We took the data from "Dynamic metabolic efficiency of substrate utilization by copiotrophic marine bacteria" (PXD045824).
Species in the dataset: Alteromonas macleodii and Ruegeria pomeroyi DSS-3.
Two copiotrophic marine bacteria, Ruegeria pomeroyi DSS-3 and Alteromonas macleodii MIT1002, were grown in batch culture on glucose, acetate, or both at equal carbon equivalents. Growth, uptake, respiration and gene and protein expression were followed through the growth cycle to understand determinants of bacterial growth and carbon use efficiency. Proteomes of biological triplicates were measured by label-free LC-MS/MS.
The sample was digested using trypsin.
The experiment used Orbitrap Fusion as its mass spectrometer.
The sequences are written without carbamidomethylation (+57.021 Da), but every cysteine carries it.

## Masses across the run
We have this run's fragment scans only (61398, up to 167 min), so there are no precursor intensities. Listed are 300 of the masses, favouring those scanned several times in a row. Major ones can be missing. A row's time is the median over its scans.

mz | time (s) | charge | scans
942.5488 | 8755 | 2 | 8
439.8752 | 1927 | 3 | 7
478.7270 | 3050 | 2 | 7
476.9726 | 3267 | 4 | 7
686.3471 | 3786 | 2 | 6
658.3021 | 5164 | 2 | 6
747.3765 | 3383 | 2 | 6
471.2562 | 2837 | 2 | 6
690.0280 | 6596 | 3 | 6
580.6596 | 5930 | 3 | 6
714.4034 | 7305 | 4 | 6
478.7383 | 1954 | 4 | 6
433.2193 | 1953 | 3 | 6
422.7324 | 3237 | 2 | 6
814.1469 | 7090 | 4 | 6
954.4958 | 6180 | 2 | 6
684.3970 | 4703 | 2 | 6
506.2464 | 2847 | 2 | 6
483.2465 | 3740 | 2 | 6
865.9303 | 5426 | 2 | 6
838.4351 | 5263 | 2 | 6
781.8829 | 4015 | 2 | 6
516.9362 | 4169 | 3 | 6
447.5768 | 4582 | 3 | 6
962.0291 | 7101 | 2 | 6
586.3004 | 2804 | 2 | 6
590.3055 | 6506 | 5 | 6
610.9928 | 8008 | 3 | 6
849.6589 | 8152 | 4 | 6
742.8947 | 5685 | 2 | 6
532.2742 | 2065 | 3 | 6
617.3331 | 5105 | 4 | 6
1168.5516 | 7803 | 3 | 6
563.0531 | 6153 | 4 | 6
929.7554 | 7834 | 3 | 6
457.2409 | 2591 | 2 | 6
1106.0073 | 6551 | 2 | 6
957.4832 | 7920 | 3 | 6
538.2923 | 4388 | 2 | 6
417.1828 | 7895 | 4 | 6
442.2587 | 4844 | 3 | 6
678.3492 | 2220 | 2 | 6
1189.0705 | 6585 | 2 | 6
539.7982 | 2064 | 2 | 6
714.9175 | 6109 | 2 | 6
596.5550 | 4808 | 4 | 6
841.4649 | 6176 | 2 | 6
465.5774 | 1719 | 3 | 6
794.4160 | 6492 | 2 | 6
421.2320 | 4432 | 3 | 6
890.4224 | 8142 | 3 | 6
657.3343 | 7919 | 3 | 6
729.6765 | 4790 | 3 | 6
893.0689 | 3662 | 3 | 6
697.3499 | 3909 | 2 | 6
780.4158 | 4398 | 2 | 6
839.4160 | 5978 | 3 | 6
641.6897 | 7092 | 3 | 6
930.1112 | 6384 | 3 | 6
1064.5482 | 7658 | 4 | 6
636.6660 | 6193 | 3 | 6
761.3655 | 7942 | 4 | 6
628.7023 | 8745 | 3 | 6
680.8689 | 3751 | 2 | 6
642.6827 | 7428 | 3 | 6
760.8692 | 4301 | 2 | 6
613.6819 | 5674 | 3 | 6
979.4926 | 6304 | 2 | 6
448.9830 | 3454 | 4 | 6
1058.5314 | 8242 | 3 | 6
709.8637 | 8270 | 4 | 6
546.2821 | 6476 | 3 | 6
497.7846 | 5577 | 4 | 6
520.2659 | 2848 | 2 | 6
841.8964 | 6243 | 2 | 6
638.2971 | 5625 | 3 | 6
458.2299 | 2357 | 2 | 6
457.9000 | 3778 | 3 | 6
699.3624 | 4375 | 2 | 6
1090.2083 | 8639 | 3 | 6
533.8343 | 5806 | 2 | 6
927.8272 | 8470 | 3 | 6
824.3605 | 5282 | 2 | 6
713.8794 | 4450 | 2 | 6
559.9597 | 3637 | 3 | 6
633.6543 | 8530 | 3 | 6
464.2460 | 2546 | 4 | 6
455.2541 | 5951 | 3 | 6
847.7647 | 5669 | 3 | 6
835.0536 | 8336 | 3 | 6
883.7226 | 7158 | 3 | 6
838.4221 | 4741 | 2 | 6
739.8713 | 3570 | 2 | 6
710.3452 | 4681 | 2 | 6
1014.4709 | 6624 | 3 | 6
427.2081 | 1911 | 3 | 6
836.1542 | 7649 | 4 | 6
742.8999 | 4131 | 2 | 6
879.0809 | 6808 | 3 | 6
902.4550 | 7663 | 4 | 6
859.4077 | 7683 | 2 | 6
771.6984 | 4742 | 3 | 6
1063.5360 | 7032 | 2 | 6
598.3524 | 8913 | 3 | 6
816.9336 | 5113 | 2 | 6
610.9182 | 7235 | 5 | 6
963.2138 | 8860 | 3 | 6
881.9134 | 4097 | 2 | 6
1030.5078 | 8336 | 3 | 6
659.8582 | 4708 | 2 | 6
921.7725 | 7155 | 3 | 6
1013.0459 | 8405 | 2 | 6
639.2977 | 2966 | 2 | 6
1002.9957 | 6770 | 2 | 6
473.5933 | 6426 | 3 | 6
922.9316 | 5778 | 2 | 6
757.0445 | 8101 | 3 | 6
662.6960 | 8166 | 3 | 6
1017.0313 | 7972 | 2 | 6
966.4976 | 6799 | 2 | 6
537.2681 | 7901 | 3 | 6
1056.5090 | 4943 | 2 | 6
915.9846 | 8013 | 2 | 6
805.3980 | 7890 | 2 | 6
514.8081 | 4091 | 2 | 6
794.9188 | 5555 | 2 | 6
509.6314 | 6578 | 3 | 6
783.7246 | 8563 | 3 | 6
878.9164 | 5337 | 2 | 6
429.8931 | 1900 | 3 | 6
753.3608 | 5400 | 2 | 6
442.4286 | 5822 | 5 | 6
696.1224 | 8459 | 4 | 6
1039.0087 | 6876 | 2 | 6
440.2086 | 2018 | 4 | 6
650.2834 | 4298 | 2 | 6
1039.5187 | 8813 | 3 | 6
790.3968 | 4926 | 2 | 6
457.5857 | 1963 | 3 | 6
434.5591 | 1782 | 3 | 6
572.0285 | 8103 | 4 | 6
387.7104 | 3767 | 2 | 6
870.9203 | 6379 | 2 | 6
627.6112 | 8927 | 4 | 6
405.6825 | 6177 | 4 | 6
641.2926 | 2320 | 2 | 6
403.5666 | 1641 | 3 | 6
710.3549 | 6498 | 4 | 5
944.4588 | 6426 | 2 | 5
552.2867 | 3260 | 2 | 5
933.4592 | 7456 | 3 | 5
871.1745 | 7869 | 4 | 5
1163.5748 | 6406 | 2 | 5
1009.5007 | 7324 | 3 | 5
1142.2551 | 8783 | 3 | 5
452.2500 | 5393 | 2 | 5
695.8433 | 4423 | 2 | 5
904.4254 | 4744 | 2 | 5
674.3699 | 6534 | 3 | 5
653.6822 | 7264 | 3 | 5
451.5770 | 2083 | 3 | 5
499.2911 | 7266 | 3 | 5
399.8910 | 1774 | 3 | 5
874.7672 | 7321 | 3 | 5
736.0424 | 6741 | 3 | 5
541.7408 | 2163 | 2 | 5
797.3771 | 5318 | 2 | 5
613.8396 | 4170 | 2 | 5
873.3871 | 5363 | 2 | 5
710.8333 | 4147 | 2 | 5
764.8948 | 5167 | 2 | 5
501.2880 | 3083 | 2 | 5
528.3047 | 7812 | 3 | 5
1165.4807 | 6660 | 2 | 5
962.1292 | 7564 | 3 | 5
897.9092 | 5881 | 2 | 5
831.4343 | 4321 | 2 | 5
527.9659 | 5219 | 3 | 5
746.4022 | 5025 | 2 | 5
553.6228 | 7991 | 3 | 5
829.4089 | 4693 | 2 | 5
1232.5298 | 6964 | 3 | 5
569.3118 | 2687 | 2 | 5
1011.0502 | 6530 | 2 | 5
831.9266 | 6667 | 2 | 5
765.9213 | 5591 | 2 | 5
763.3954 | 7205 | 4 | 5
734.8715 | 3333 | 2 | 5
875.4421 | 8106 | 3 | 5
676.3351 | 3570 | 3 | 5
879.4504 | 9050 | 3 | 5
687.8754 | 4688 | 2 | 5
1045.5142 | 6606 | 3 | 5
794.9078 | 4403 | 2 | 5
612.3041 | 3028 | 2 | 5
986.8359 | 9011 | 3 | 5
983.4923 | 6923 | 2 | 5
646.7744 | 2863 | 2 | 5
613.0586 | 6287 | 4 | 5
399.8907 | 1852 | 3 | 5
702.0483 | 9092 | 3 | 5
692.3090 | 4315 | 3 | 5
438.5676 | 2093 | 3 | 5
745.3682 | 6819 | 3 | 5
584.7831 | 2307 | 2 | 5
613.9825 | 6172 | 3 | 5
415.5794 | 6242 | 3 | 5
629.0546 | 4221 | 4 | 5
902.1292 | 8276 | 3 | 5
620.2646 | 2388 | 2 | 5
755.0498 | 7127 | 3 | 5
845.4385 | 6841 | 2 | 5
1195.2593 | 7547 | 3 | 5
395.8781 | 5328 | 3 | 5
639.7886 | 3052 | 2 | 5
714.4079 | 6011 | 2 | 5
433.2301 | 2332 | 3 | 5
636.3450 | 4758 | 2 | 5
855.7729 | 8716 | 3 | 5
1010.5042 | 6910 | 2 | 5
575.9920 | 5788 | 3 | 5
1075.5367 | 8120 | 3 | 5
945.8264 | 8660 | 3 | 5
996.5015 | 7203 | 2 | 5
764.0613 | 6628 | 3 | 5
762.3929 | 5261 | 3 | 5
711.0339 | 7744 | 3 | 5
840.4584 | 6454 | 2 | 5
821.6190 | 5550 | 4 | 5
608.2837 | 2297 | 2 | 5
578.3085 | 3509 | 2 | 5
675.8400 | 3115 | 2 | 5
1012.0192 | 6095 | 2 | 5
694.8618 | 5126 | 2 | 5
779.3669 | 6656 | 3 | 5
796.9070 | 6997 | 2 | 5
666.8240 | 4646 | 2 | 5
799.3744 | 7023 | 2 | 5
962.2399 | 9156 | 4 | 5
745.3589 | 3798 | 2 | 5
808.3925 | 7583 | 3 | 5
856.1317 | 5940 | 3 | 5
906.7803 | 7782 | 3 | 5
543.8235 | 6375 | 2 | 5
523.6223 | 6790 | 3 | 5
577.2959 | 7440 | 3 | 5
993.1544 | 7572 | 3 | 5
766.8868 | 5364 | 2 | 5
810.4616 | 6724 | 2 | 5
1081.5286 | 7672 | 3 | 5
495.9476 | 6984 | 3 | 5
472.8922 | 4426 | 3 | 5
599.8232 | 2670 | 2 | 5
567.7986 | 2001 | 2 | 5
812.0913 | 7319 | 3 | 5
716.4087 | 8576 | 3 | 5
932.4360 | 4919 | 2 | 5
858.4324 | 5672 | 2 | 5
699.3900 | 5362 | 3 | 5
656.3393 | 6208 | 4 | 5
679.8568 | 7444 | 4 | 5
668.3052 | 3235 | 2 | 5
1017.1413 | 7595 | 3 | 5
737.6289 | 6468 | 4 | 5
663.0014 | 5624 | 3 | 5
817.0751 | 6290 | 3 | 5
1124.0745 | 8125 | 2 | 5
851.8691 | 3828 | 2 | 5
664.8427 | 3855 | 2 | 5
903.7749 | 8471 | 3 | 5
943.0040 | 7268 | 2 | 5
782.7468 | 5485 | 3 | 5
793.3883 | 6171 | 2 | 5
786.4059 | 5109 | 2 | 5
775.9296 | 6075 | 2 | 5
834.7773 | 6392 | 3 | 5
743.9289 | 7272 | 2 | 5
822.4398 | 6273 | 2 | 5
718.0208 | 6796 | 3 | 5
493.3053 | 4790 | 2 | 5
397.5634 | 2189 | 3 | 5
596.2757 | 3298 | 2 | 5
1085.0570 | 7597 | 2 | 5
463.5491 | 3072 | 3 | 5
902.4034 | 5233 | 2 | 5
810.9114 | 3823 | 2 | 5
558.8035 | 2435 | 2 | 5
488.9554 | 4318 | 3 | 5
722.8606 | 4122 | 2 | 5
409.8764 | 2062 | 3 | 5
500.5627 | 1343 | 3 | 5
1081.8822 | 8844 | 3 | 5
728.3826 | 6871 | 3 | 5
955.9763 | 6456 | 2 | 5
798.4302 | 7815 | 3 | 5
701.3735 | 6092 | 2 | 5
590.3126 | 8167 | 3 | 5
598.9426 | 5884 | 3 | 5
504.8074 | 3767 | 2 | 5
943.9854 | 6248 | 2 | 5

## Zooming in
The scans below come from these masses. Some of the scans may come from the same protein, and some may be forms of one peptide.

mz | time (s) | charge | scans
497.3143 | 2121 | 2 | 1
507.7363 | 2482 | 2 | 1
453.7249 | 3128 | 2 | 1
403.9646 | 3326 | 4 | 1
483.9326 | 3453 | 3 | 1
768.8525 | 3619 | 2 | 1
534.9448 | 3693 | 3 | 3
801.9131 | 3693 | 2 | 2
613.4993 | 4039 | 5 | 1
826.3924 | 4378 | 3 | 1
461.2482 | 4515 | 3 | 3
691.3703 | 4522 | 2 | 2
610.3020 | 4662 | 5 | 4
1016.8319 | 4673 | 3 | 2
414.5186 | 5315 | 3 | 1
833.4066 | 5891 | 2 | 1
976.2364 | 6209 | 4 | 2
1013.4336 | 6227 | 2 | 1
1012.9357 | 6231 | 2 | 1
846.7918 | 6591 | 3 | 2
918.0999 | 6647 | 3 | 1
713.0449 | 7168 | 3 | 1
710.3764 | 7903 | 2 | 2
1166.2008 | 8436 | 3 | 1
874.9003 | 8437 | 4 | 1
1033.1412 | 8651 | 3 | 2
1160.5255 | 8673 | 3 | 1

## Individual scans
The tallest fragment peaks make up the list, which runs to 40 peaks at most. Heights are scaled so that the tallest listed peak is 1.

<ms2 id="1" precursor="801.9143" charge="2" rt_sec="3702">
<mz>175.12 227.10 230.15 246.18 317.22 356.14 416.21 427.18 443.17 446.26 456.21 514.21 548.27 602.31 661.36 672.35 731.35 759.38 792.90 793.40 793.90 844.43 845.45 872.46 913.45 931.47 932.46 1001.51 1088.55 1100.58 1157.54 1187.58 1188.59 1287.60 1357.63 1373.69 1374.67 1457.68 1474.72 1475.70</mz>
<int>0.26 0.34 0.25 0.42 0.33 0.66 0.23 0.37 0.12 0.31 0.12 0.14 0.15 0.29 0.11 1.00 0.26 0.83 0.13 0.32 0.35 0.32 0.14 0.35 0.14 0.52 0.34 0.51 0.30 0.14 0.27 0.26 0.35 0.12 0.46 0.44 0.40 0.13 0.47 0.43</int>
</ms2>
Proposed peptide: KTGESVELSPEEAVK
Estimated probability: 99%
From: Proline--tRNA ligase (proS, Q5LUD3)
Identified fragments: 227.10: internal PE; 230.15: b2; 246.18: y2; 317.22: y3; 356.14: internal PEE; 416.21: b4; 427.18: internal PEEA; 443.17: internal SPEE; 446.26: y4; 602.31: b6; 672.35: y6; 731.35: b7; 759.38: y7; 792.90: parent-18^2; 793.40: parent-17^2; 793.90: parent-17^2 13C; 844.43: b8; 872.46: y8; 913.45: b9-18; 931.47: b9; 1001.51: y9; 1100.58: y10; 1157.54: b11; 1187.58: y11; 1188.59: y11 13C; 1357.63: b13; 1373.69: y13; 1457.68: y14-17; 1474.72: y14

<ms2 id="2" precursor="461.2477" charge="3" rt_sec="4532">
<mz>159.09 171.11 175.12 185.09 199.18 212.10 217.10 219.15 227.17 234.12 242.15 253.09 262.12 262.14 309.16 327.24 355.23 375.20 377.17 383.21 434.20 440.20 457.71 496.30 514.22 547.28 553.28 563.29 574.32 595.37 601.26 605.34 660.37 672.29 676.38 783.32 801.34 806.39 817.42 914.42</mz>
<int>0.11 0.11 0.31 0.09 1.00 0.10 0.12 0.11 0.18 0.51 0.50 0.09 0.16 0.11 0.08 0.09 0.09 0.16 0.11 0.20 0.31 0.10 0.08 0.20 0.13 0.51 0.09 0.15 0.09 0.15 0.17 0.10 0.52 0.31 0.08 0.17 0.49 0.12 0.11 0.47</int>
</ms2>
Proposed peptide: LIGAIIEASHDDK
Estimated probability: 99%
From: Proline--tRNA ligase (proS, Q5LUD3)
Identified fragments: 199.18: a2; 227.17: b2; 242.15: internal IGA; 262.14: y2; 327.24: a4; 355.23: b4; 377.17: y3; 457.71: y8^2; 514.22: y4; 601.26: y5; 672.29: y6; 783.32: y7-18; 801.34: y7; 914.42: y8

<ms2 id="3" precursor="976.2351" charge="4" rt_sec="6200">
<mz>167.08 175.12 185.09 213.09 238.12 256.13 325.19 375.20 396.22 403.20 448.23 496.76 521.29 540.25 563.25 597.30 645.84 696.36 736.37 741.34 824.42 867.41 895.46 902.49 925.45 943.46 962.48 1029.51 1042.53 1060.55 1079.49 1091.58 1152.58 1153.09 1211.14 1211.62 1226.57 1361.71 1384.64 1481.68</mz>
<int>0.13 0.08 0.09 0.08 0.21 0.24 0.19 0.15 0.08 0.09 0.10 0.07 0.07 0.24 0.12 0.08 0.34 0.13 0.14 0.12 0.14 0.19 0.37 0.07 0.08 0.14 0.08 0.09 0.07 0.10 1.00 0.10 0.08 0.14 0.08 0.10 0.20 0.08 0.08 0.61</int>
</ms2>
Proposed peptide: APQATQVQAPVQAAPEQHAPVTTVPSAFPDMSQAAGFR
Estimated probability: 90%
From: DNA translocase FtsK (SPO3416, Q5LMZ6)
Identified fragments: 167.08: internal PS-18; 175.12: y1; 185.09: internal PS; 213.09: internal PD; 238.12: internal PSA-18; 256.13: internal PSA; 325.19: internal PVQ; 396.22: internal VQAP; 403.20: internal PSAF; 521.29: y5; 540.25: y10^2; 563.25: internal PEQHA; 597.30: b6; 696.36: b7; 736.37: y7; 741.34: y14^2; 824.42: b8; 867.41: y8; 895.46: b9; 962.48: b19^2; 1060.55: b21^2; 1079.49: y10; 1091.58: b11; 1152.58: b23-18^2; 1153.09: b23-17^2; 1211.14: b24^2; 1226.57: y11; 1361.71: b14; 1384.64: y13; 1481.68: y14

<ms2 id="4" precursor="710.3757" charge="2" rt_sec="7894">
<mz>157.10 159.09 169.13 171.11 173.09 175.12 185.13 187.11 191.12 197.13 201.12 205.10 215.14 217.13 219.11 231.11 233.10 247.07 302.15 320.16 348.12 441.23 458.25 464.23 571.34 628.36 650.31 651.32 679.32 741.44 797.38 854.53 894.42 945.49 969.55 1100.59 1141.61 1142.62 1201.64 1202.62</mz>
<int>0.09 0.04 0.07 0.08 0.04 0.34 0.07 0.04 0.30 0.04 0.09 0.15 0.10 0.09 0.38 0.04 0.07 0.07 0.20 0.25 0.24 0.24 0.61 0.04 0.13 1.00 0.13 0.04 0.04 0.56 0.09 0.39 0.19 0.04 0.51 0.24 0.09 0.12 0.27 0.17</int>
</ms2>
Proposed peptide: FATMDLIGLPWR
Estimated probability: 99%
From: Proline--tRNA ligase (proS, Q5LUD3)
Identified fragments: 159.09: imm. W; 171.11: internal IG; 173.09: internal AT; 175.12: y1; 191.12: a2; 205.10: internal TM-28; 219.11: b2; 233.10: internal TM; 247.07: internal MD; 302.15: b3-18; 320.16: b3; 348.12: internal TMD; 441.23: y3-17; 458.25: y3; 571.34: y4; 628.36: y5; 651.32: a6; 679.32: b6; 741.44: y6; 854.53: y7; 969.55: y8; 1100.59: y9; 1201.64: y10

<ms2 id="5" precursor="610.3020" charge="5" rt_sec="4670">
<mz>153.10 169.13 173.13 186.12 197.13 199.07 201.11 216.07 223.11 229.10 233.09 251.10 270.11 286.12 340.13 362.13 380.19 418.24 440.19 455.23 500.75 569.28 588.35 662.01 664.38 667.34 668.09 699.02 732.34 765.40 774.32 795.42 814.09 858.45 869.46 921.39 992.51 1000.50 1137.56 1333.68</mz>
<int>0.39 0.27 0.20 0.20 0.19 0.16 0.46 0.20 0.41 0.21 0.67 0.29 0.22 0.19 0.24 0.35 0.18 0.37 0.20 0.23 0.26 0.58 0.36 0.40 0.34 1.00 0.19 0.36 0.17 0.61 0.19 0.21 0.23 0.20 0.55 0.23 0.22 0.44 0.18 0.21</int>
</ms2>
Proposed peptide: YSEPMGATVQGPDGKPVPVHMGSHGIGVSR
Estimated probability: 90%
From: Proline--tRNA ligase (proS, Q5LUD3)
Identified fragments: 169.13: internal PV-28; 186.12: internal GK; 197.13: internal PV; 201.11: internal PM-28; 223.11: a2; 229.10: internal PM; 233.09: b2-18; 251.10: b2; 270.11: internal GPD; 286.12: internal PMG; 362.13: b3-18; 418.24: y4; 500.75: y10^2; 569.28: y11^2; 588.35: y6; 662.01: y20^3; 667.34: y13^2; 765.40: y15^2; 795.42: y8-17; 814.09: y25^3; 869.46: y9; 992.51: y20^2; 1000.50: y10; 1137.56: y11; 1333.68: y13

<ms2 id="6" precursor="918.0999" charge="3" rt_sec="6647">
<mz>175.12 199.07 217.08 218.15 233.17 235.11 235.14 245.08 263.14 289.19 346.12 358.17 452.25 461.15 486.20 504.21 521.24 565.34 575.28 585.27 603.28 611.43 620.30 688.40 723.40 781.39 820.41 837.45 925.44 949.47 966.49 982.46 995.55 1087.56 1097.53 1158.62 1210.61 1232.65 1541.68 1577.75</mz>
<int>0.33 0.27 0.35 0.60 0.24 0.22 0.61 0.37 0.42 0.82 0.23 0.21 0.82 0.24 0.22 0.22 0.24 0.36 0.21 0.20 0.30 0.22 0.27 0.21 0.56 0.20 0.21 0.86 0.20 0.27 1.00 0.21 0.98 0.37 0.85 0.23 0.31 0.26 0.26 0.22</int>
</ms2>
Proposed peptide: unknown
Several fragments fit a peptide of similar m/z: YVSNGVYAAGVDTDELMENGTLYAAK (3+, m/z 917.76): 218.15: y2; 263.14: b2; 289.19: y3; 452.25: y4; 521.24: b5; 565.34: y5; 620.30: b6; 723.40: y7; 837.45: y8; 925.44: b9; 966.49: y9; 982.46: b10; 1097.53: y10; 1210.61: y11; 1541.68: b15

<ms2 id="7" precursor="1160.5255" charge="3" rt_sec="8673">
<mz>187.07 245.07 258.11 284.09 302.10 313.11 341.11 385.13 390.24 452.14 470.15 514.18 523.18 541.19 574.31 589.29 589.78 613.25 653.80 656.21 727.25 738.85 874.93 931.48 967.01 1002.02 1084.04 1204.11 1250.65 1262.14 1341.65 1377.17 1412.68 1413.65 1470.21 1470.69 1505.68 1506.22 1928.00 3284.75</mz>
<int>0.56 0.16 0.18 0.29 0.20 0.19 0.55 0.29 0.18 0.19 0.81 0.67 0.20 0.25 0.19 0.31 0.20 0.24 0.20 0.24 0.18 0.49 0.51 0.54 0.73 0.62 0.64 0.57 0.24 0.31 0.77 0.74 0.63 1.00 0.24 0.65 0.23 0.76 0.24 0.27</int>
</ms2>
Proposed peptide: [Gln->pyro-Glu]-QGDGEADAACDQLYAALSAIGLEPLYDDRNER
Estimated probability: 90%
From: Proline--tRNA ligase (proS, Q5LUD3)
Identified fragments: 187.07: internal GE; 258.11: internal GEA; 284.09: b3; 302.10: internal DGE; 313.11: a4; 341.11: b4; 452.14: b5-18; 470.15: b5; 523.18: b6-18; 541.19: b6; 574.31: y4; 589.29: y9^2; 653.80: y10^2; 656.21: b7; 727.25: b8; 738.85: y12^2; 1002.02: y18^2; 1204.11: y21^2; 1341.65: y23^2; 1377.17: y24^2; 1412.68: y25^2; 1470.21: y26^2; 1505.68: y27^2

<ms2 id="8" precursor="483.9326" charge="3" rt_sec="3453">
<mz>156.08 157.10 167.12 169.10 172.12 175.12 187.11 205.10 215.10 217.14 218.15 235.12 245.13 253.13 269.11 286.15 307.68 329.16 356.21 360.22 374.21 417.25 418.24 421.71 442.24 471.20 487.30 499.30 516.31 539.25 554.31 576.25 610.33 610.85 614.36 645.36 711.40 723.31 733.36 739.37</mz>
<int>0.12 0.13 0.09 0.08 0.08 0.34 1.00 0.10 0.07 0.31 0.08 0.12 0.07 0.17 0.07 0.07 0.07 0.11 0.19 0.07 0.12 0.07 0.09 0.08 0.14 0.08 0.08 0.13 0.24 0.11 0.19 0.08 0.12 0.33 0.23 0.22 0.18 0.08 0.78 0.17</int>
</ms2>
Proposed peptide: RGDLPAEPPVTAAR
Estimated probability: 99%
From: DNA translocase FtsK (SPO3416, Q5LMZ6)
Identified fragments: 156.08: b3-18^2; 175.12: y1; 307.68: y6^2; 329.16: b3; 356.21: y7^2; 418.24: y4; 442.24: b4; 499.30: y5-18; 610.33: b6; 614.36: y6; 739.37: b7

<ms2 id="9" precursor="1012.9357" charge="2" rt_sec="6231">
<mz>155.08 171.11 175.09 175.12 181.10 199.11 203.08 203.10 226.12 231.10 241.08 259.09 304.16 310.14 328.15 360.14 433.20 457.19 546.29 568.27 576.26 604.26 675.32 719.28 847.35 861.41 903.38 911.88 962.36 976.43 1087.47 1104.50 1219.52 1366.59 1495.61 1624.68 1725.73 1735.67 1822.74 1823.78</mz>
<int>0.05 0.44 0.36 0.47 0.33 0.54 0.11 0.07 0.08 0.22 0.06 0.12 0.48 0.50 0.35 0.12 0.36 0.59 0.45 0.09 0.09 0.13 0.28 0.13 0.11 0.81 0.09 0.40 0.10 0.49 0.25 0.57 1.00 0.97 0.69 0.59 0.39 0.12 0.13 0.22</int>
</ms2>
Proposed peptide: AMPTEEFDQDWELEER
Estimated probability: 90%
From: DNA translocase FtsK (SPO3416, Q5LMZ6)
Identified fragments: 171.11: internal PT-28; 175.09: a2; 175.12: y1; 181.10: internal PT-18; 199.11: internal PT; 203.08: b2; 203.10: internal TE-28; 231.10: internal TE; 241.08: internal EE-18; 259.09: internal EE; 304.16: y2; 310.14: internal PTE-18; 328.15: internal PTE; 360.14: internal TEE; 433.20: y3; 457.19: internal PTEE; 546.29: y4; 604.26: internal PTEEF; 675.32: y5; 719.28: internal PTEEFD; 861.41: y6; 903.38: y14-17^2; 911.88: y14^2; 976.43: y7; 1087.47: y8-17; 1104.50: y8; 1219.52: y9; 1366.59: y10; 1495.61: y11; 1624.68: y12; 1725.73: y13

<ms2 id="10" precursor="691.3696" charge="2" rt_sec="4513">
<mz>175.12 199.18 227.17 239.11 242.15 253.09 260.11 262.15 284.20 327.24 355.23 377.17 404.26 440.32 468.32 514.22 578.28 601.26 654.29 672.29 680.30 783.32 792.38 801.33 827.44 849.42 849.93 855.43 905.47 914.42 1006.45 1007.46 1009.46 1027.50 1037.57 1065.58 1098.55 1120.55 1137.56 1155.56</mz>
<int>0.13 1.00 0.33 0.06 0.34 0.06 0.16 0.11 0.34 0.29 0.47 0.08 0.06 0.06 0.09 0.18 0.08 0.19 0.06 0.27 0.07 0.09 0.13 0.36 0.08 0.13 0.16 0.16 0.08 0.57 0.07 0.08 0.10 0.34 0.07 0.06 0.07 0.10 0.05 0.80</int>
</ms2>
The same neutral mass as scan 2, at another charge and at about the same time. The peaks in common include scan 2's b2, b4, y3, y4, y5, y6, y7 and y8.
Proposed peptide: LIGAIIEASHDDK
Estimated probability: 99%
From: Proline--tRNA ligase (proS, Q5LUD3)
Identified fragments: 199.18: a2; 227.17: b2; 242.15: internal IGA; 253.09: internal HD; 284.20: b3; 327.24: a4; 355.23: b4; 377.17: y3; 440.32: a5; 468.32: b5; 514.22: y4; 578.28: y11^2; 601.26: y5; 654.29: y6-18; 672.29: y6; 783.32: y7-18; 801.33: y7; 914.42: y8; 1027.50: y9; 1098.55: y10; 1137.56: y11-18; 1155.56: y11

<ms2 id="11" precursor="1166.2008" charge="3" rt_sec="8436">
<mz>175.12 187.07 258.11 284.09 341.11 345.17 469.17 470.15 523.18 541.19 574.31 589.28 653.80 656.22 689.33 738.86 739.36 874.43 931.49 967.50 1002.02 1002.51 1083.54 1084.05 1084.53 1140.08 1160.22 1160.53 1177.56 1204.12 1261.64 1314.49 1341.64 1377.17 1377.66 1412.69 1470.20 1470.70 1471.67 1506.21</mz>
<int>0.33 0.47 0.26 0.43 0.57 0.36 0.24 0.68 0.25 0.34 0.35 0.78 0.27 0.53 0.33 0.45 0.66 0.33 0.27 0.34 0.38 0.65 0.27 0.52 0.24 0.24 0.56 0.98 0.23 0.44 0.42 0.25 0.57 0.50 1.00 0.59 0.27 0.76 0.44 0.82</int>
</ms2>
Relative to scan 7, the neutral mass is about 17.03 Da heavier. Recurring here: scan 7's y10^2, y12^2, y18^2, y21^2, y23^2, y24^2, y25^2 and y26^2.
Proposed peptide: QGDGEADAACDQLYAALSAIGLEPLYDDRNER
Estimated probability: 99%
From: Proline--tRNA ligase (proS, Q5LUD3)
Identified fragments: 175.12: y1; 187.07: internal GE; 258.11: internal GEA; 284.09: b3-17; 341.11: b4-17; 345.17: y5^2; 469.17: b5-18; 470.15: b5-17; 541.19: b6-17; 574.31: y4; 589.28: y9^2; 653.80: y10^2; 656.22: b7-17; 689.33: y5; 738.86: y12^2; 739.36: y12^2 13C; 874.43: y15^2; 1002.02: y18^2; 1002.51: y18^2 13C; 1083.54: y19^2; 1084.05: y19^2 13C; 1140.08: y20^2; 1160.22: parent-18^3; 1160.53: parent-17^3; 1177.56: y9; 1204.12: y21^2; 1261.64: y22^2; 1314.49: b13-17; 1341.64: y23^2; 1377.17: y24^2; 1377.66: y24^2 13C; 1412.69: y25^2; 1470.20: y26^2; 1470.70: y26^2 13C

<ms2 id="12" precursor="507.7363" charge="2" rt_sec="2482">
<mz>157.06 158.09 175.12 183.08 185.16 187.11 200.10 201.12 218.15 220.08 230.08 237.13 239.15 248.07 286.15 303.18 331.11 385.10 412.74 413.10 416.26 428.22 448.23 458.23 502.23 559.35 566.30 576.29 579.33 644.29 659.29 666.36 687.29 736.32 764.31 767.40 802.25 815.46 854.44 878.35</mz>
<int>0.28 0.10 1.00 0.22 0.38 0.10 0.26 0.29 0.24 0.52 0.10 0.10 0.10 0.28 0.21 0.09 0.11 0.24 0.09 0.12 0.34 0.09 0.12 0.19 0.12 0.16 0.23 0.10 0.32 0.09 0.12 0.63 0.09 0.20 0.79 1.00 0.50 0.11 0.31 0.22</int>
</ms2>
Proposed peptide: CSTSYIQR
Estimated probability: 99%
From: DNA translocase FtsK (SPO3416, Q5LMZ6)
Identified fragments: 158.09: y1-17; 175.12: y1; 220.08: a2; 248.07: b2; 286.15: y2-17; 303.18: y2; 331.11: b3-18; 416.26: y3; 579.33: y4; 666.36: y5; 767.40: y6; 854.44: y7

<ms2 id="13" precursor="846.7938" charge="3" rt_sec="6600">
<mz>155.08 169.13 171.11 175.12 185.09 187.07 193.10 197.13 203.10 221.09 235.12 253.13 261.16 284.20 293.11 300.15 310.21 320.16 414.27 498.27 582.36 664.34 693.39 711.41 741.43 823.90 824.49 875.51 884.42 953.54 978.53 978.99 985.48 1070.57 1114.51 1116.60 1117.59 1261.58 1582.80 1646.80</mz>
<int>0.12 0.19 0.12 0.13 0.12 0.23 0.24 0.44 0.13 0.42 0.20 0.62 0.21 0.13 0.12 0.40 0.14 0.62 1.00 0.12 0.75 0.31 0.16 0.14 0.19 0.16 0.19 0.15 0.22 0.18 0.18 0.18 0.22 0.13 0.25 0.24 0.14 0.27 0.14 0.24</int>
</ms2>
Proposed peptide: GEIVSVRPGPVVTMYELEPAPGLK
Estimated probability: 90%
From: DNA translocase FtsK (SPO3416, Q5LMZ6)
Identified fragments: 187.07: b2; 300.15: b3; 414.27: y4; 582.36: y6; 693.39: y7-18; 711.41: y7; 741.43: b7; 824.49: y8; 953.54: y9; 1070.57: y20^2; 1116.60: y10

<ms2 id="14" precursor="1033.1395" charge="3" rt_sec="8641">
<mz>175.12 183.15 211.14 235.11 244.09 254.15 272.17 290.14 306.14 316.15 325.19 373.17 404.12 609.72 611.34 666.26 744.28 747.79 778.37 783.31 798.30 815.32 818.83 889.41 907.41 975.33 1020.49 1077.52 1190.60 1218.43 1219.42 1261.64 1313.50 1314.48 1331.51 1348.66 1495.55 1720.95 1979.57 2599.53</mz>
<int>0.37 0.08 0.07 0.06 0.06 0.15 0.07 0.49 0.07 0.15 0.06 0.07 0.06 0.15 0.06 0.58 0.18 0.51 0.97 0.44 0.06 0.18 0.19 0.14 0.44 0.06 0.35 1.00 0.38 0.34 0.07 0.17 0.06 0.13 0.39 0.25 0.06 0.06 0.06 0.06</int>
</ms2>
Relative to scan 11, the neutral mass is about 399.18 Da lighter. The peaks in common include scan 11's y1. Shifted by that mass: that scan's y5 to 290.14 (y2 here), y9 to 778.37 (y6 here).
Proposed peptide: QGDGEADAACDQLYAALSAIGLEPLYDDR
Estimated probability: 99%
From: Proline--tRNA ligase (proS, Q5LUD3)
Identified fragments: 175.12: y1; 183.15: internal PL-28; 211.14: internal PL; 235.11: internal YA; 244.09: internal DQ; 290.14: y2; 306.14: internal YAA; 404.12: internal CDQ; 744.28: b8; 778.37: y6; 798.30: b9-17; 815.32: b9; 889.41: y7-18; 907.41: y7; 975.33: b10; 1020.49: y8; 1077.52: y9; 1190.60: y10; 1218.43: b12; 1261.64: y11; 1313.50: b13-18; 1314.48: b13-17; 1331.51: b13; 1348.66: y12

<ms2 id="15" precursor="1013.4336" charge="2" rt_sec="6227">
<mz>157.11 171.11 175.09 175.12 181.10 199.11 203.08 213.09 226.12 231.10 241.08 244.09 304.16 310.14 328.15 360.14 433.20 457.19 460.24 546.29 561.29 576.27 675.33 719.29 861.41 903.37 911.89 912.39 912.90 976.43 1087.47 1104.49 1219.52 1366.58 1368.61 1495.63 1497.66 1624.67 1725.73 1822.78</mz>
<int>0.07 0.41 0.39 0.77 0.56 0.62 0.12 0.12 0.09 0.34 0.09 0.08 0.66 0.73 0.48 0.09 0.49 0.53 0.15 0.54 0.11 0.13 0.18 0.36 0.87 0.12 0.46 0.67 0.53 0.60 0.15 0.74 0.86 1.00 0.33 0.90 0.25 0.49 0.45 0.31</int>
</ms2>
Proposed peptide: AMPTEEFDQDWELEER isolated at M+1
Estimated probability: 99%
From: DNA translocase FtsK (SPO3416, Q5LMZ6)
Identified fragments: 157.11: y1-18; 171.11: internal PT-28; 175.09: a2; 175.12: y1; 181.10: internal PT-18; 199.11: internal PT; 203.08: b2; 213.09: internal TE-18; 231.10: internal TE; 244.09: internal DQ; 304.16: y2; 310.14: internal PTE-18; 328.15: internal PTE; 433.20: y3; 457.19: internal PTEE; 546.29: y4; 675.33: y5; 719.29: internal PTEEFD; 861.41: y6; 903.37: y14-17^2; 911.89: y14^2; 976.43: y7; 1087.47: y8-17; 1104.49: y8; 1219.52: y9; 1366.58: y10; 1495.63: y11; 1624.67: y12; 1725.73: y13; 1822.78: y14

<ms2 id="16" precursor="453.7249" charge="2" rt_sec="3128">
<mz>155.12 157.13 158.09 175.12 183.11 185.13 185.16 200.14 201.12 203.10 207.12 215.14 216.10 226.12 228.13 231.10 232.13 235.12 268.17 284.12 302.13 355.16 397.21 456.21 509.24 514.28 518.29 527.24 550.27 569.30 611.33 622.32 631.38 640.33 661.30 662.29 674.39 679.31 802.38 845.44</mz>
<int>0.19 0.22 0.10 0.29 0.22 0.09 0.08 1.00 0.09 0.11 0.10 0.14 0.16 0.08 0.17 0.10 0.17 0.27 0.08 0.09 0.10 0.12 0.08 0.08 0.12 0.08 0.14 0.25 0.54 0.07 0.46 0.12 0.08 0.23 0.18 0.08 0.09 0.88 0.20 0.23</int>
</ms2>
Proposed peptide: NIEGFNGR
Estimated probability: 90%
From: DNA translocase FtsK (SPO3416, Q5LMZ6)
Identified fragments: 158.09: y1-17; 175.12: y1; 200.14: a2; 228.13: b2; 550.27: y5; 661.30: y6-18; 662.29: y6-17; 679.31: y6

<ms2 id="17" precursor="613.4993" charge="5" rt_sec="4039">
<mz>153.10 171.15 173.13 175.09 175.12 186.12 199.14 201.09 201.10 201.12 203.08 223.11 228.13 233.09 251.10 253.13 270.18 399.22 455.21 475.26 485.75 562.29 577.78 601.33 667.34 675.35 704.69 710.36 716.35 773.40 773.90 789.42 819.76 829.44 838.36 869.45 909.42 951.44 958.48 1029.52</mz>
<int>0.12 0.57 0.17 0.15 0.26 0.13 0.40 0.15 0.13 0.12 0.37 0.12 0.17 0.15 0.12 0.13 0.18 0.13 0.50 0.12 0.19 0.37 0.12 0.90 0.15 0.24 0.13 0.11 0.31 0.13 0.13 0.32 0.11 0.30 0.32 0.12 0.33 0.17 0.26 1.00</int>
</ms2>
Relative to scan 5, the neutral mass is about 15.99 Da heavier. The peaks in common include scan 5's b2 and y9. Shifted by that mass, divided by the ion's charge: that scan's y13^2 to 675.35, y15^2 to 773.40, y20^3 to 667.34.
Proposed peptide: YSEPMGATVQGPDGKPVPVHM[Oxidation]GSHGIGVSR
Estimated probability: 55%
Alternative assignments: YSEPM[Oxidation]GATVQGPDGKPVPVHMGSHGIGVSR - 5%
The peaks do not settle the modification site.
From: Proline--tRNA ligase (proS, Q5LUD3), if the peptide is right
Identified fragments (top candidate): 175.12: y1; 223.11: a2; 233.09: b2-18; 251.10: b2; 667.34: y20^3; 675.35: y13^2; 716.35: y14-17^2; 773.40: y15^2; 773.90: y15^2 13C; 869.45: y9
Probable co-eluting peptide: MQAHGQGGAIVNLSSAAAR (3+, m/z 613.65): 475.26: y5; 562.29: y6; 789.42: y8; 838.36: b9; 951.44: b10

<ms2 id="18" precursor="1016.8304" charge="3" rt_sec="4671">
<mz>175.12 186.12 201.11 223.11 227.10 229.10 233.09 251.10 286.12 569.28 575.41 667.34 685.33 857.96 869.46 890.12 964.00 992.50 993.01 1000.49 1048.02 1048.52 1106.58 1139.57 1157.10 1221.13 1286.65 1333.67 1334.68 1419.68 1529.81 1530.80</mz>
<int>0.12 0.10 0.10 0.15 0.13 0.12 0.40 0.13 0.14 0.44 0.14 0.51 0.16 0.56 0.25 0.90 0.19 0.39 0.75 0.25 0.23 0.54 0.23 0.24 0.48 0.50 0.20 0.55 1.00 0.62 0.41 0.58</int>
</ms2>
Proposed peptide: YSEPMGATVQ[Deamidated]GPDGKPVPVHMGSHGIGVSR
Estimated probability: 50%
Alternative assignments: YSEPMGATVQGPDGKPVPVHMGSHGIGVSR isolated at M+1 - 35%
Deamidation and a 13C precursor both add about 1 Da.
From: Proline--tRNA ligase (proS, Q5LUD3)
Identified fragments (top candidate): 175.12: y1; 186.12: internal GK; 201.11: internal PM-28; 223.11: a2; 227.10: internal EP; 229.10: internal PM; 233.09: b2-18; 251.10: b2; 286.12: internal PMG; 569.28: y11^2; 667.34: y13^2; 857.96: y17^2; 869.46: y9; 964.00: y19^2; 992.50: y20^2; 1000.49: y10; 1048.02: y21-18^2; 1048.52: y21-17^2; 1106.58: y22^2; 1157.10: y23^2; 1221.13: y25^2; 1286.65: y26^2; 1333.67: y13; 1529.81: y15

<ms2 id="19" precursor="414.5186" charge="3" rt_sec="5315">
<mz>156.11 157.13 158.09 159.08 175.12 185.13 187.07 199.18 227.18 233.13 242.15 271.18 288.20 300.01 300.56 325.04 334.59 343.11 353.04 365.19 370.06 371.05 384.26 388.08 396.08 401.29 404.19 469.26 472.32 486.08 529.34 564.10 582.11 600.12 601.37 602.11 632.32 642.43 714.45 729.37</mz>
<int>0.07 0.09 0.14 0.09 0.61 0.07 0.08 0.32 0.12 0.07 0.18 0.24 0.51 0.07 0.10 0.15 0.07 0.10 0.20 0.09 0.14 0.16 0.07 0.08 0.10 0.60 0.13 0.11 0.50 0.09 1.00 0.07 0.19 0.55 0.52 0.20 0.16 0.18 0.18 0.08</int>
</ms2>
Proposed peptide: unknown

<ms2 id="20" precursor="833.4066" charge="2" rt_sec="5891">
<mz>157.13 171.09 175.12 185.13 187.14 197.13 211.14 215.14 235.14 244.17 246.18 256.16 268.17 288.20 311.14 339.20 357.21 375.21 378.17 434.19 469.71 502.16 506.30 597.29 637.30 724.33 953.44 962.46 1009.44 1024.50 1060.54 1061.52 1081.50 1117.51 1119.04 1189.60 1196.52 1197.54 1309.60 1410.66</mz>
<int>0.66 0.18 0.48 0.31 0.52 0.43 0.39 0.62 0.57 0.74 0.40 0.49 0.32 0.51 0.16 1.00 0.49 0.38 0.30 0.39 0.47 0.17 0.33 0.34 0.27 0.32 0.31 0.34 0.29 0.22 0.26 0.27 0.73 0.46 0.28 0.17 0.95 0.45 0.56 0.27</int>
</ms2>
Proposed peptide: AAITLDGATQSFDMPK
Estimated probability: 99%
From: Phenylacetic acid degradation oxidoreductase PaaK (paaK, Q5LVE9)
Identified fragments: 244.17: y2; 256.16: b3; 339.20: b4-18; 357.21: b4; 375.21: y3; 637.30: y5; 724.33: y6; 953.44: y8; 1081.50: y10; 1196.52: y11; 1309.60: y12; 1410.66: y13

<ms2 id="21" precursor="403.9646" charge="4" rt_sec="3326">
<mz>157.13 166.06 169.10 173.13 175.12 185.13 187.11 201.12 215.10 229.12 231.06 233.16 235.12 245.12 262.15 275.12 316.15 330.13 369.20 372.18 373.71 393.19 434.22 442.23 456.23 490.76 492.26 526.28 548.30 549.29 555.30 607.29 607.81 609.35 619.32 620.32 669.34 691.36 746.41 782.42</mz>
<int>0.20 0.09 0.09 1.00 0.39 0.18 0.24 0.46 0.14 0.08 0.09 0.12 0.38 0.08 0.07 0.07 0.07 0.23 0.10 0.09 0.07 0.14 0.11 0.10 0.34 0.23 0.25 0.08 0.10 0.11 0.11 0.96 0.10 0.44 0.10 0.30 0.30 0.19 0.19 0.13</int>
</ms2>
Proposed peptide: VADIYAPHHPHLSR
Estimated probability: 99%
From: Proline--tRNA ligase (proS, Q5LUD3)
Identified fragments: 175.12: y1; 245.12: y2-17; 262.15: y2; 372.18: internal PHH; 373.71: y6^2; 434.22: b8^2; 442.23: y7^2; 490.76: y8^2; 526.28: y9^2; 607.81: y10^2; 609.35: y5; 746.41: y6
Probable co-eluting peptide: VDDVINVSGHR (3+, m/z 404.21): 215.10: b2; 330.13: b3; 369.20: y3; 456.23: y4; 555.30: y5; 669.34: y6; 782.42: y7

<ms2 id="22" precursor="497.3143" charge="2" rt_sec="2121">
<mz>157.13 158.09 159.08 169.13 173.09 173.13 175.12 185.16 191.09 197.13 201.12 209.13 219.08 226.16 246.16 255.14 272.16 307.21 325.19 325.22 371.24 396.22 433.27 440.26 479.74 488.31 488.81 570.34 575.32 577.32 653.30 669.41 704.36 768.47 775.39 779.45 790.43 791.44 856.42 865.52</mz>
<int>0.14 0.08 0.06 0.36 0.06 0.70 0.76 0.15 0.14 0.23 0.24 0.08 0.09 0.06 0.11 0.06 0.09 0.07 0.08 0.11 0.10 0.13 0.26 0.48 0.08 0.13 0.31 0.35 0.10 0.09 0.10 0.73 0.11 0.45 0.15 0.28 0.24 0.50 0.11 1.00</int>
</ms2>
Proposed peptide: KPVVAQPVR
Estimated probability: 99%
From: DNA translocase FtsK (SPO3416, Q5LMZ6)
Identified fragments: 158.09: y1-17; 169.13: internal PV-28; 175.12: y1; 197.13: internal PV; 209.13: b2-17; 226.16: b2; 307.21: b3-18; 325.19: internal QPV; 325.22: b3; 371.24: y3; 433.27: y8^2; 488.31: parent-18^2; 488.81: parent-17^2; 570.34: y5; 669.41: y6; 768.47: y7; 865.52: y8

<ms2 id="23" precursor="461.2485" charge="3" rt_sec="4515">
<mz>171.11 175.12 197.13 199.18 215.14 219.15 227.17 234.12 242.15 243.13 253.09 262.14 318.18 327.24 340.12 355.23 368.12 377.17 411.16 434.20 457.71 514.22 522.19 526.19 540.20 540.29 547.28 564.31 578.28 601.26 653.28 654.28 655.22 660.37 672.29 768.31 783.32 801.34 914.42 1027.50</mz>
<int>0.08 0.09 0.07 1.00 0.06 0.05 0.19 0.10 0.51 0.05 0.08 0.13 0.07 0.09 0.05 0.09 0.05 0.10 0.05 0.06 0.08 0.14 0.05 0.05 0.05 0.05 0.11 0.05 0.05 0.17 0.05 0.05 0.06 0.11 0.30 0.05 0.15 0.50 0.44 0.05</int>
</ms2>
The same neutral mass as scan 10, in a different charge state and at about the same time. Shared peaks include scan 10's y3, y4, y5, y6, y7, y8, y9 and y11^2.
Proposed peptide: LIGAIIEASHDDK
Estimated probability: 99%
From: Proline--tRNA ligase (proS, Q5LUD3)
Identified fragments: 171.11: internal IG; 199.18: a2; 215.14: internal IE-28; 227.17: b2; 242.15: internal IGA; 243.13: internal IE; 253.09: internal HD; 262.14: y2; 327.24: a4; 340.12: internal SHD; 355.23: b4; 368.12: internal HDD; 377.17: y3; 411.16: internal ASHD; 457.71: y8^2; 514.22: y4; 578.28: y11^2; 601.26: y5; 654.28: y6-18; 672.29: y6; 783.32: y7-18; 801.34: y7; 914.42: y8; 1027.50: y9

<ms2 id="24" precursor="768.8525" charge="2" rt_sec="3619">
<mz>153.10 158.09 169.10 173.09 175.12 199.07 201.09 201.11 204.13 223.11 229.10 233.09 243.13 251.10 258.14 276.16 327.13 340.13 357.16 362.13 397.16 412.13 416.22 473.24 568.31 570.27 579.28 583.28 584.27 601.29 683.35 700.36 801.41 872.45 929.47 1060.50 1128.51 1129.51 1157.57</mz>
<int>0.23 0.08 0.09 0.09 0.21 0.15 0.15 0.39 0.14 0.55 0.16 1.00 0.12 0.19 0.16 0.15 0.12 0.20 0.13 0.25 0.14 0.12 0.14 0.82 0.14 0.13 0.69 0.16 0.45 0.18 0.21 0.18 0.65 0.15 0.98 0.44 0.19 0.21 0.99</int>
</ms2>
Proposed peptide: YSEPMGATVQGPDGK
Estimated probability: 99%
From: Proline--tRNA ligase (proS, Q5LUD3)
Identified fragments: 173.09: internal AT; 201.11: internal PM-28; 204.13: y2; 223.11: a2; 229.10: internal PM; 233.09: b2-18; 251.10: b2; 327.13: internal GPDG; 357.16: internal PMGA; 362.13: b3-18; 416.22: y4; 473.24: y5; 570.27: y12-18^2; 579.28: y12^2; 583.28: y6-18; 584.27: y6-17; 601.29: y6; 700.36: y7; 801.41: y8; 872.45: y9; 929.47: y10; 1060.50: y11; 1157.57: y12

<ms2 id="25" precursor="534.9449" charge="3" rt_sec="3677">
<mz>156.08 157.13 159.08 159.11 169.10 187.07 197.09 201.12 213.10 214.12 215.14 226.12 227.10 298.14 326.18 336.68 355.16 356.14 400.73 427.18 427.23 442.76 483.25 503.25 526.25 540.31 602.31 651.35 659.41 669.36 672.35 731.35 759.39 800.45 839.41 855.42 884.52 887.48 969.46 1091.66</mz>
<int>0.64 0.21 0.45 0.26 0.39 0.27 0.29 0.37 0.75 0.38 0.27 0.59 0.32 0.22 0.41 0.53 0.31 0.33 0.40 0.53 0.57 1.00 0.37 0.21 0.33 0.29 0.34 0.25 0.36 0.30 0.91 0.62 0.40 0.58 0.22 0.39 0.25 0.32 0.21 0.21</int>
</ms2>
The same neutral mass as scan 1, in a different charge state and at about the same time. Shared peaks include that scan's b6, b7, y6 and y7.
Proposed peptide: KTGESVELSPEEAVK
Estimated probability: 90%
From: Proline--tRNA ligase (proS, Q5LUD3)
Identified fragments: 159.11: y3^2; 336.68: y6^2; 356.14: internal PEE; 427.18: internal PEEA; 503.25: b5; 526.25: internal PEEAV; 602.31: b6; 672.35: y6; 731.35: b7; 759.39: y7

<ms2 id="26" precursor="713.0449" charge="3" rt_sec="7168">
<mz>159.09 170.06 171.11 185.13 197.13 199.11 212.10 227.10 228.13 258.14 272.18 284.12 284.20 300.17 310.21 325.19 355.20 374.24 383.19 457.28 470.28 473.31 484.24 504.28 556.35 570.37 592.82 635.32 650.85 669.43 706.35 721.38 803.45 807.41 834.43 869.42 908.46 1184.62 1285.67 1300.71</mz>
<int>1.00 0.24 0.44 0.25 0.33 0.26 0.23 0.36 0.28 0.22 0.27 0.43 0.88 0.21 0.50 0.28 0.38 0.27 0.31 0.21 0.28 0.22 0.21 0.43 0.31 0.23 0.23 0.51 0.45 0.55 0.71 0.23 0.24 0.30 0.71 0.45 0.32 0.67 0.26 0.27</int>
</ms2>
Proposed peptide: GIIWPEGVTPFHCGIVNLK
Estimated probability: 99%
From: Proline--tRNA ligase (proS, Q5LUD3)
Identified fragments: 159.09: imm. W; 171.11: b2; 258.14: internal GVT; 284.12: internal PEG; 284.20: b3; 355.20: internal GVTP; 374.24: y3; 383.19: internal PEGV; 470.28: b4; 473.31: y4; 484.24: internal PEGVT; 592.82: y10^2; 721.38: y13^2; 803.45: y7; 834.43: y15^2; 1184.62: y10; 1285.67: y11
Probable co-eluting peptide: LPVIFVIENNQYAMGTAQK (3+, m/z 712.71): 310.21: b3; 504.28: y5; 635.32: y6; 669.43: b6; 706.35: y7; 869.42: y8

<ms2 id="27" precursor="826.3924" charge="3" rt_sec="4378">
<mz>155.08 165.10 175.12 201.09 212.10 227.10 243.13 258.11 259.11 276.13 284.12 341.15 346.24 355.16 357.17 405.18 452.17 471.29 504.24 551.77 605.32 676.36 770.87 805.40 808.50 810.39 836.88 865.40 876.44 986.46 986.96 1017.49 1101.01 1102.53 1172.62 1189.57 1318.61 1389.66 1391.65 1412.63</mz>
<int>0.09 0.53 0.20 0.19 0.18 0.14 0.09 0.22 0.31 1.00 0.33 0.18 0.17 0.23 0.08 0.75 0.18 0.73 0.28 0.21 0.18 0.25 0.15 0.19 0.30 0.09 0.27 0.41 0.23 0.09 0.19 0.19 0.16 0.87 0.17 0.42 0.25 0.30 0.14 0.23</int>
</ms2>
Proposed peptide: none found

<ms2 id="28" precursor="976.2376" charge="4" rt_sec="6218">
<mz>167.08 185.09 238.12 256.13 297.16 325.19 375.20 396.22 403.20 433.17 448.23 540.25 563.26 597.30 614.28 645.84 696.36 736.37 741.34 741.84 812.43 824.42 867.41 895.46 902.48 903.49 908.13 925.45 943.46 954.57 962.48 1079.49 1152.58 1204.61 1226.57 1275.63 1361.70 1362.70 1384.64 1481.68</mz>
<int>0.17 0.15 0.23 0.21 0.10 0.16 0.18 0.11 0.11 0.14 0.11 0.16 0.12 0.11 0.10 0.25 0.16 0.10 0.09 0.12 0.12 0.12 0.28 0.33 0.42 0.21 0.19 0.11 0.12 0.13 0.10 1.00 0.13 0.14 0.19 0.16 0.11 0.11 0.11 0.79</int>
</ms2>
The same precursor as scan 3 and at about the same time. Shared peaks include that scan's y7, y8, y10, y10^2, y11, y13, y14 and y14^2.
Proposed peptide: APQATQVQAPVQAAPEQHAPVTTVPSAFPDMSQAAGFR
Estimated probability: 90%
From: DNA translocase FtsK (SPO3416, Q5LMZ6)
Identified fragments: 167.08: internal PS-18; 185.09: internal PS; 238.12: internal PSA-18; 256.13: internal PSA; 297.16: b3; 325.19: internal PVQ; 396.22: internal VQAP; 403.20: internal PSAF; 540.25: y10^2; 563.26: internal PEQHA; 597.30: b6; 696.36: b7; 736.37: y7; 741.34: y14^2; 741.84: y14^2 13C; 824.42: b8; 867.41: y8; 895.46: b9; 962.48: b19^2; 1079.49: y10; 1152.58: b23-18^2; 1226.57: y11; 1361.70: b14; 1362.70: b14 13C; 1384.64: y13; 1481.68: y14

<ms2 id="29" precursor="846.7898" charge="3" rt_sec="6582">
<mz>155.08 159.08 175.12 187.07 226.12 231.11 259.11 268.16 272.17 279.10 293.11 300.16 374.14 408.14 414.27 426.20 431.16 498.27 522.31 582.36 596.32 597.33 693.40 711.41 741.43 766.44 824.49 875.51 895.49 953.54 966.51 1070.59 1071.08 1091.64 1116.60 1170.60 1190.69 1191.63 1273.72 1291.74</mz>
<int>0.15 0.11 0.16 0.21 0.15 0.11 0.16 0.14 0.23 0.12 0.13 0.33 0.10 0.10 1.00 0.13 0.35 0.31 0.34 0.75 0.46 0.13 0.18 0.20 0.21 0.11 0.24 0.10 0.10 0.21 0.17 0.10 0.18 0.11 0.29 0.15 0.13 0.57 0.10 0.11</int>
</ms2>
Same precursor as scan 13 and at about the same time. Recurring here: that scan's b7, y4, y6, y7, y8, y9, y10 and y20^2.
Proposed peptide: GEIVSVRPGPVVTMYELEPAPGLK
Estimated probability: 99%
From: DNA translocase FtsK (SPO3416, Q5LMZ6)
Identified fragments: 155.08: internal PG; 159.08: a2; 187.07: b2; 226.12: internal APG; 268.16: internal PGL; 293.11: internal YE; 300.16: b3; 414.27: y4; 582.36: y6; 693.40: y7-18; 711.41: y7; 741.43: b7; 824.49: y8; 895.49: b9; 953.54: y9; 1070.59: y20^2; 1091.64: b11; 1116.60: y10; 1190.69: b12; 1273.72: b13-18; 1291.74: b13

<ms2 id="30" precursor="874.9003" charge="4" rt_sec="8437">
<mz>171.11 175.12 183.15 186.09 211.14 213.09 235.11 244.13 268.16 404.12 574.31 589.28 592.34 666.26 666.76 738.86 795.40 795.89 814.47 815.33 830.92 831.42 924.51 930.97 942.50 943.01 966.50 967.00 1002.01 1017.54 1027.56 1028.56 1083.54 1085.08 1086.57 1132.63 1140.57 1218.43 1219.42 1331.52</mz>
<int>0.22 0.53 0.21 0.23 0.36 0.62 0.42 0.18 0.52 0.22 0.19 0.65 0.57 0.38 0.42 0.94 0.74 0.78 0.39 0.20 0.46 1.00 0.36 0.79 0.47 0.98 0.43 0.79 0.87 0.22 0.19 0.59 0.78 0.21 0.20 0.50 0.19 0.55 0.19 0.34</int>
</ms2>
Same neutral mass as scan 11, in a different charge state and at about the same time. The peaks in common include that scan's y1, y4, y9^2, y12^2, y18^2 and y19^2.
Proposed peptide: QGDGEADAACDQLYAALSAIGLEPLYDDRNER
Estimated probability: 90%
From: Proline--tRNA ligase (proS, Q5LUD3)
Identified fragments: 171.11: internal IG; 175.12: y1; 183.15: internal PL-28; 186.09: b2; 211.14: internal PL; 235.11: internal YA; 404.12: internal CDQ; 574.31: y4; 589.28: y9^2; 738.86: y12^2; 795.40: y13^2; 815.33: b9; 830.92: y14^2; 930.97: y16^2; 966.50: y17^2; 967.00: y17^2 13C; 1002.01: y18^2; 1083.54: y19^2; 1218.43: b12; 1331.52: b13

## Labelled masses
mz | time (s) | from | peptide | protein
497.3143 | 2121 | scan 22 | KPVVAQPVR | DNA translocase FtsK (Q5LMZ6)
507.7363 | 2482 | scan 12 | CSTSYIQR | DNA translocase FtsK (Q5LMZ6)
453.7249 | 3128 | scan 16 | NIEGFNGR | DNA translocase FtsK (Q5LMZ6)
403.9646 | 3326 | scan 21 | VADIYAPHHPHLSR | proS
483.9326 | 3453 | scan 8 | RGDLPAEPPVTAAR | DNA translocase FtsK (Q5LMZ6)
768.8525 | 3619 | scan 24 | YSEPMGATVQGPDGK | proS
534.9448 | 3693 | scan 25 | KTGESVELSPEEAVK | proS
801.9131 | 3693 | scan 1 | KTGESVELSPEEAVK | proS
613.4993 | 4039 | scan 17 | YSEPMGATVQGPDGKPVPVHM[Oxidation]GSHGIGVSR (uncertain) | proS, if the peptide is right
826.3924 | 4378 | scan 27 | unknown | -
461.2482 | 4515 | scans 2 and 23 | LIGAIIEASHDDK | proS
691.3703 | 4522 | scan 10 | LIGAIIEASHDDK | proS
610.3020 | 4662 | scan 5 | YSEPMGATVQGPDGKPVPVHMGSHGIGVSR | proS
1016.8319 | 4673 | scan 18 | YSEPMGATVQ[Deamidated]GPDGKPVPVHMGSHGIGVSR (uncertain) | proS
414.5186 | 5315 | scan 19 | unknown | -
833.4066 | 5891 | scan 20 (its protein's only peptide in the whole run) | AAITLDGATQSFDMPK | paaK (rests on one peptide)
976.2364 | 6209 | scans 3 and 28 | APQATQVQAPVQAAPEQHAPVTTVPSAFPDMSQAAGFR | DNA translocase FtsK (Q5LMZ6)
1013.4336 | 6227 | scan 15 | AMPTEEFDQDWELEER isolated at M+1 | DNA translocase FtsK (Q5LMZ6)
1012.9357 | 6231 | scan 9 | AMPTEEFDQDWELEER | DNA translocase FtsK (Q5LMZ6)
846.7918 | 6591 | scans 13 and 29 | GEIVSVRPGPVVTMYELEPAPGLK | DNA translocase FtsK (Q5LMZ6)
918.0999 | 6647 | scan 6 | unknown | -
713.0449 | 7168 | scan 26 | GIIWPEGVTPFHCGIVNLK | proS
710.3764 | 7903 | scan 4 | FATMDLIGLPWR | proS
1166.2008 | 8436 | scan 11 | QGDGEADAACDQLYAALSAIGLEPLYDDRNER | proS
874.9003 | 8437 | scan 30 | QGDGEADAACDQLYAALSAIGLEPLYDDRNER | proS
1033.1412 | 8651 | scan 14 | QGDGEADAACDQLYAALSAIGLEPLYDDR | proS
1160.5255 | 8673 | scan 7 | [Gln->pyro-Glu]-QGDGEADAACDQLYAALSAIGLEPLYDDRNER | proS

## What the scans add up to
- Scans 1, 2, 4, 5, 7, 10, 11, 14, 18, 21, 23, 24, 25, 26 and 30: 9 peptides of Proline--tRNA ligase (proS, Q5LUD3). These scans cover residues 294-387, 392-403, 422-436 and 438-451 of its 464 residues. Scan 17 may belong here too.
- Scans 3, 8, 9, 12, 13, 15, 16, 22, 28 and 29: 7 peptides of DNA translocase FtsK (SPO3416, Q5LMZ6). These scans cover residues 359-426, 461-469, 537-560, 731-738 and 952-959 of its 998 residues.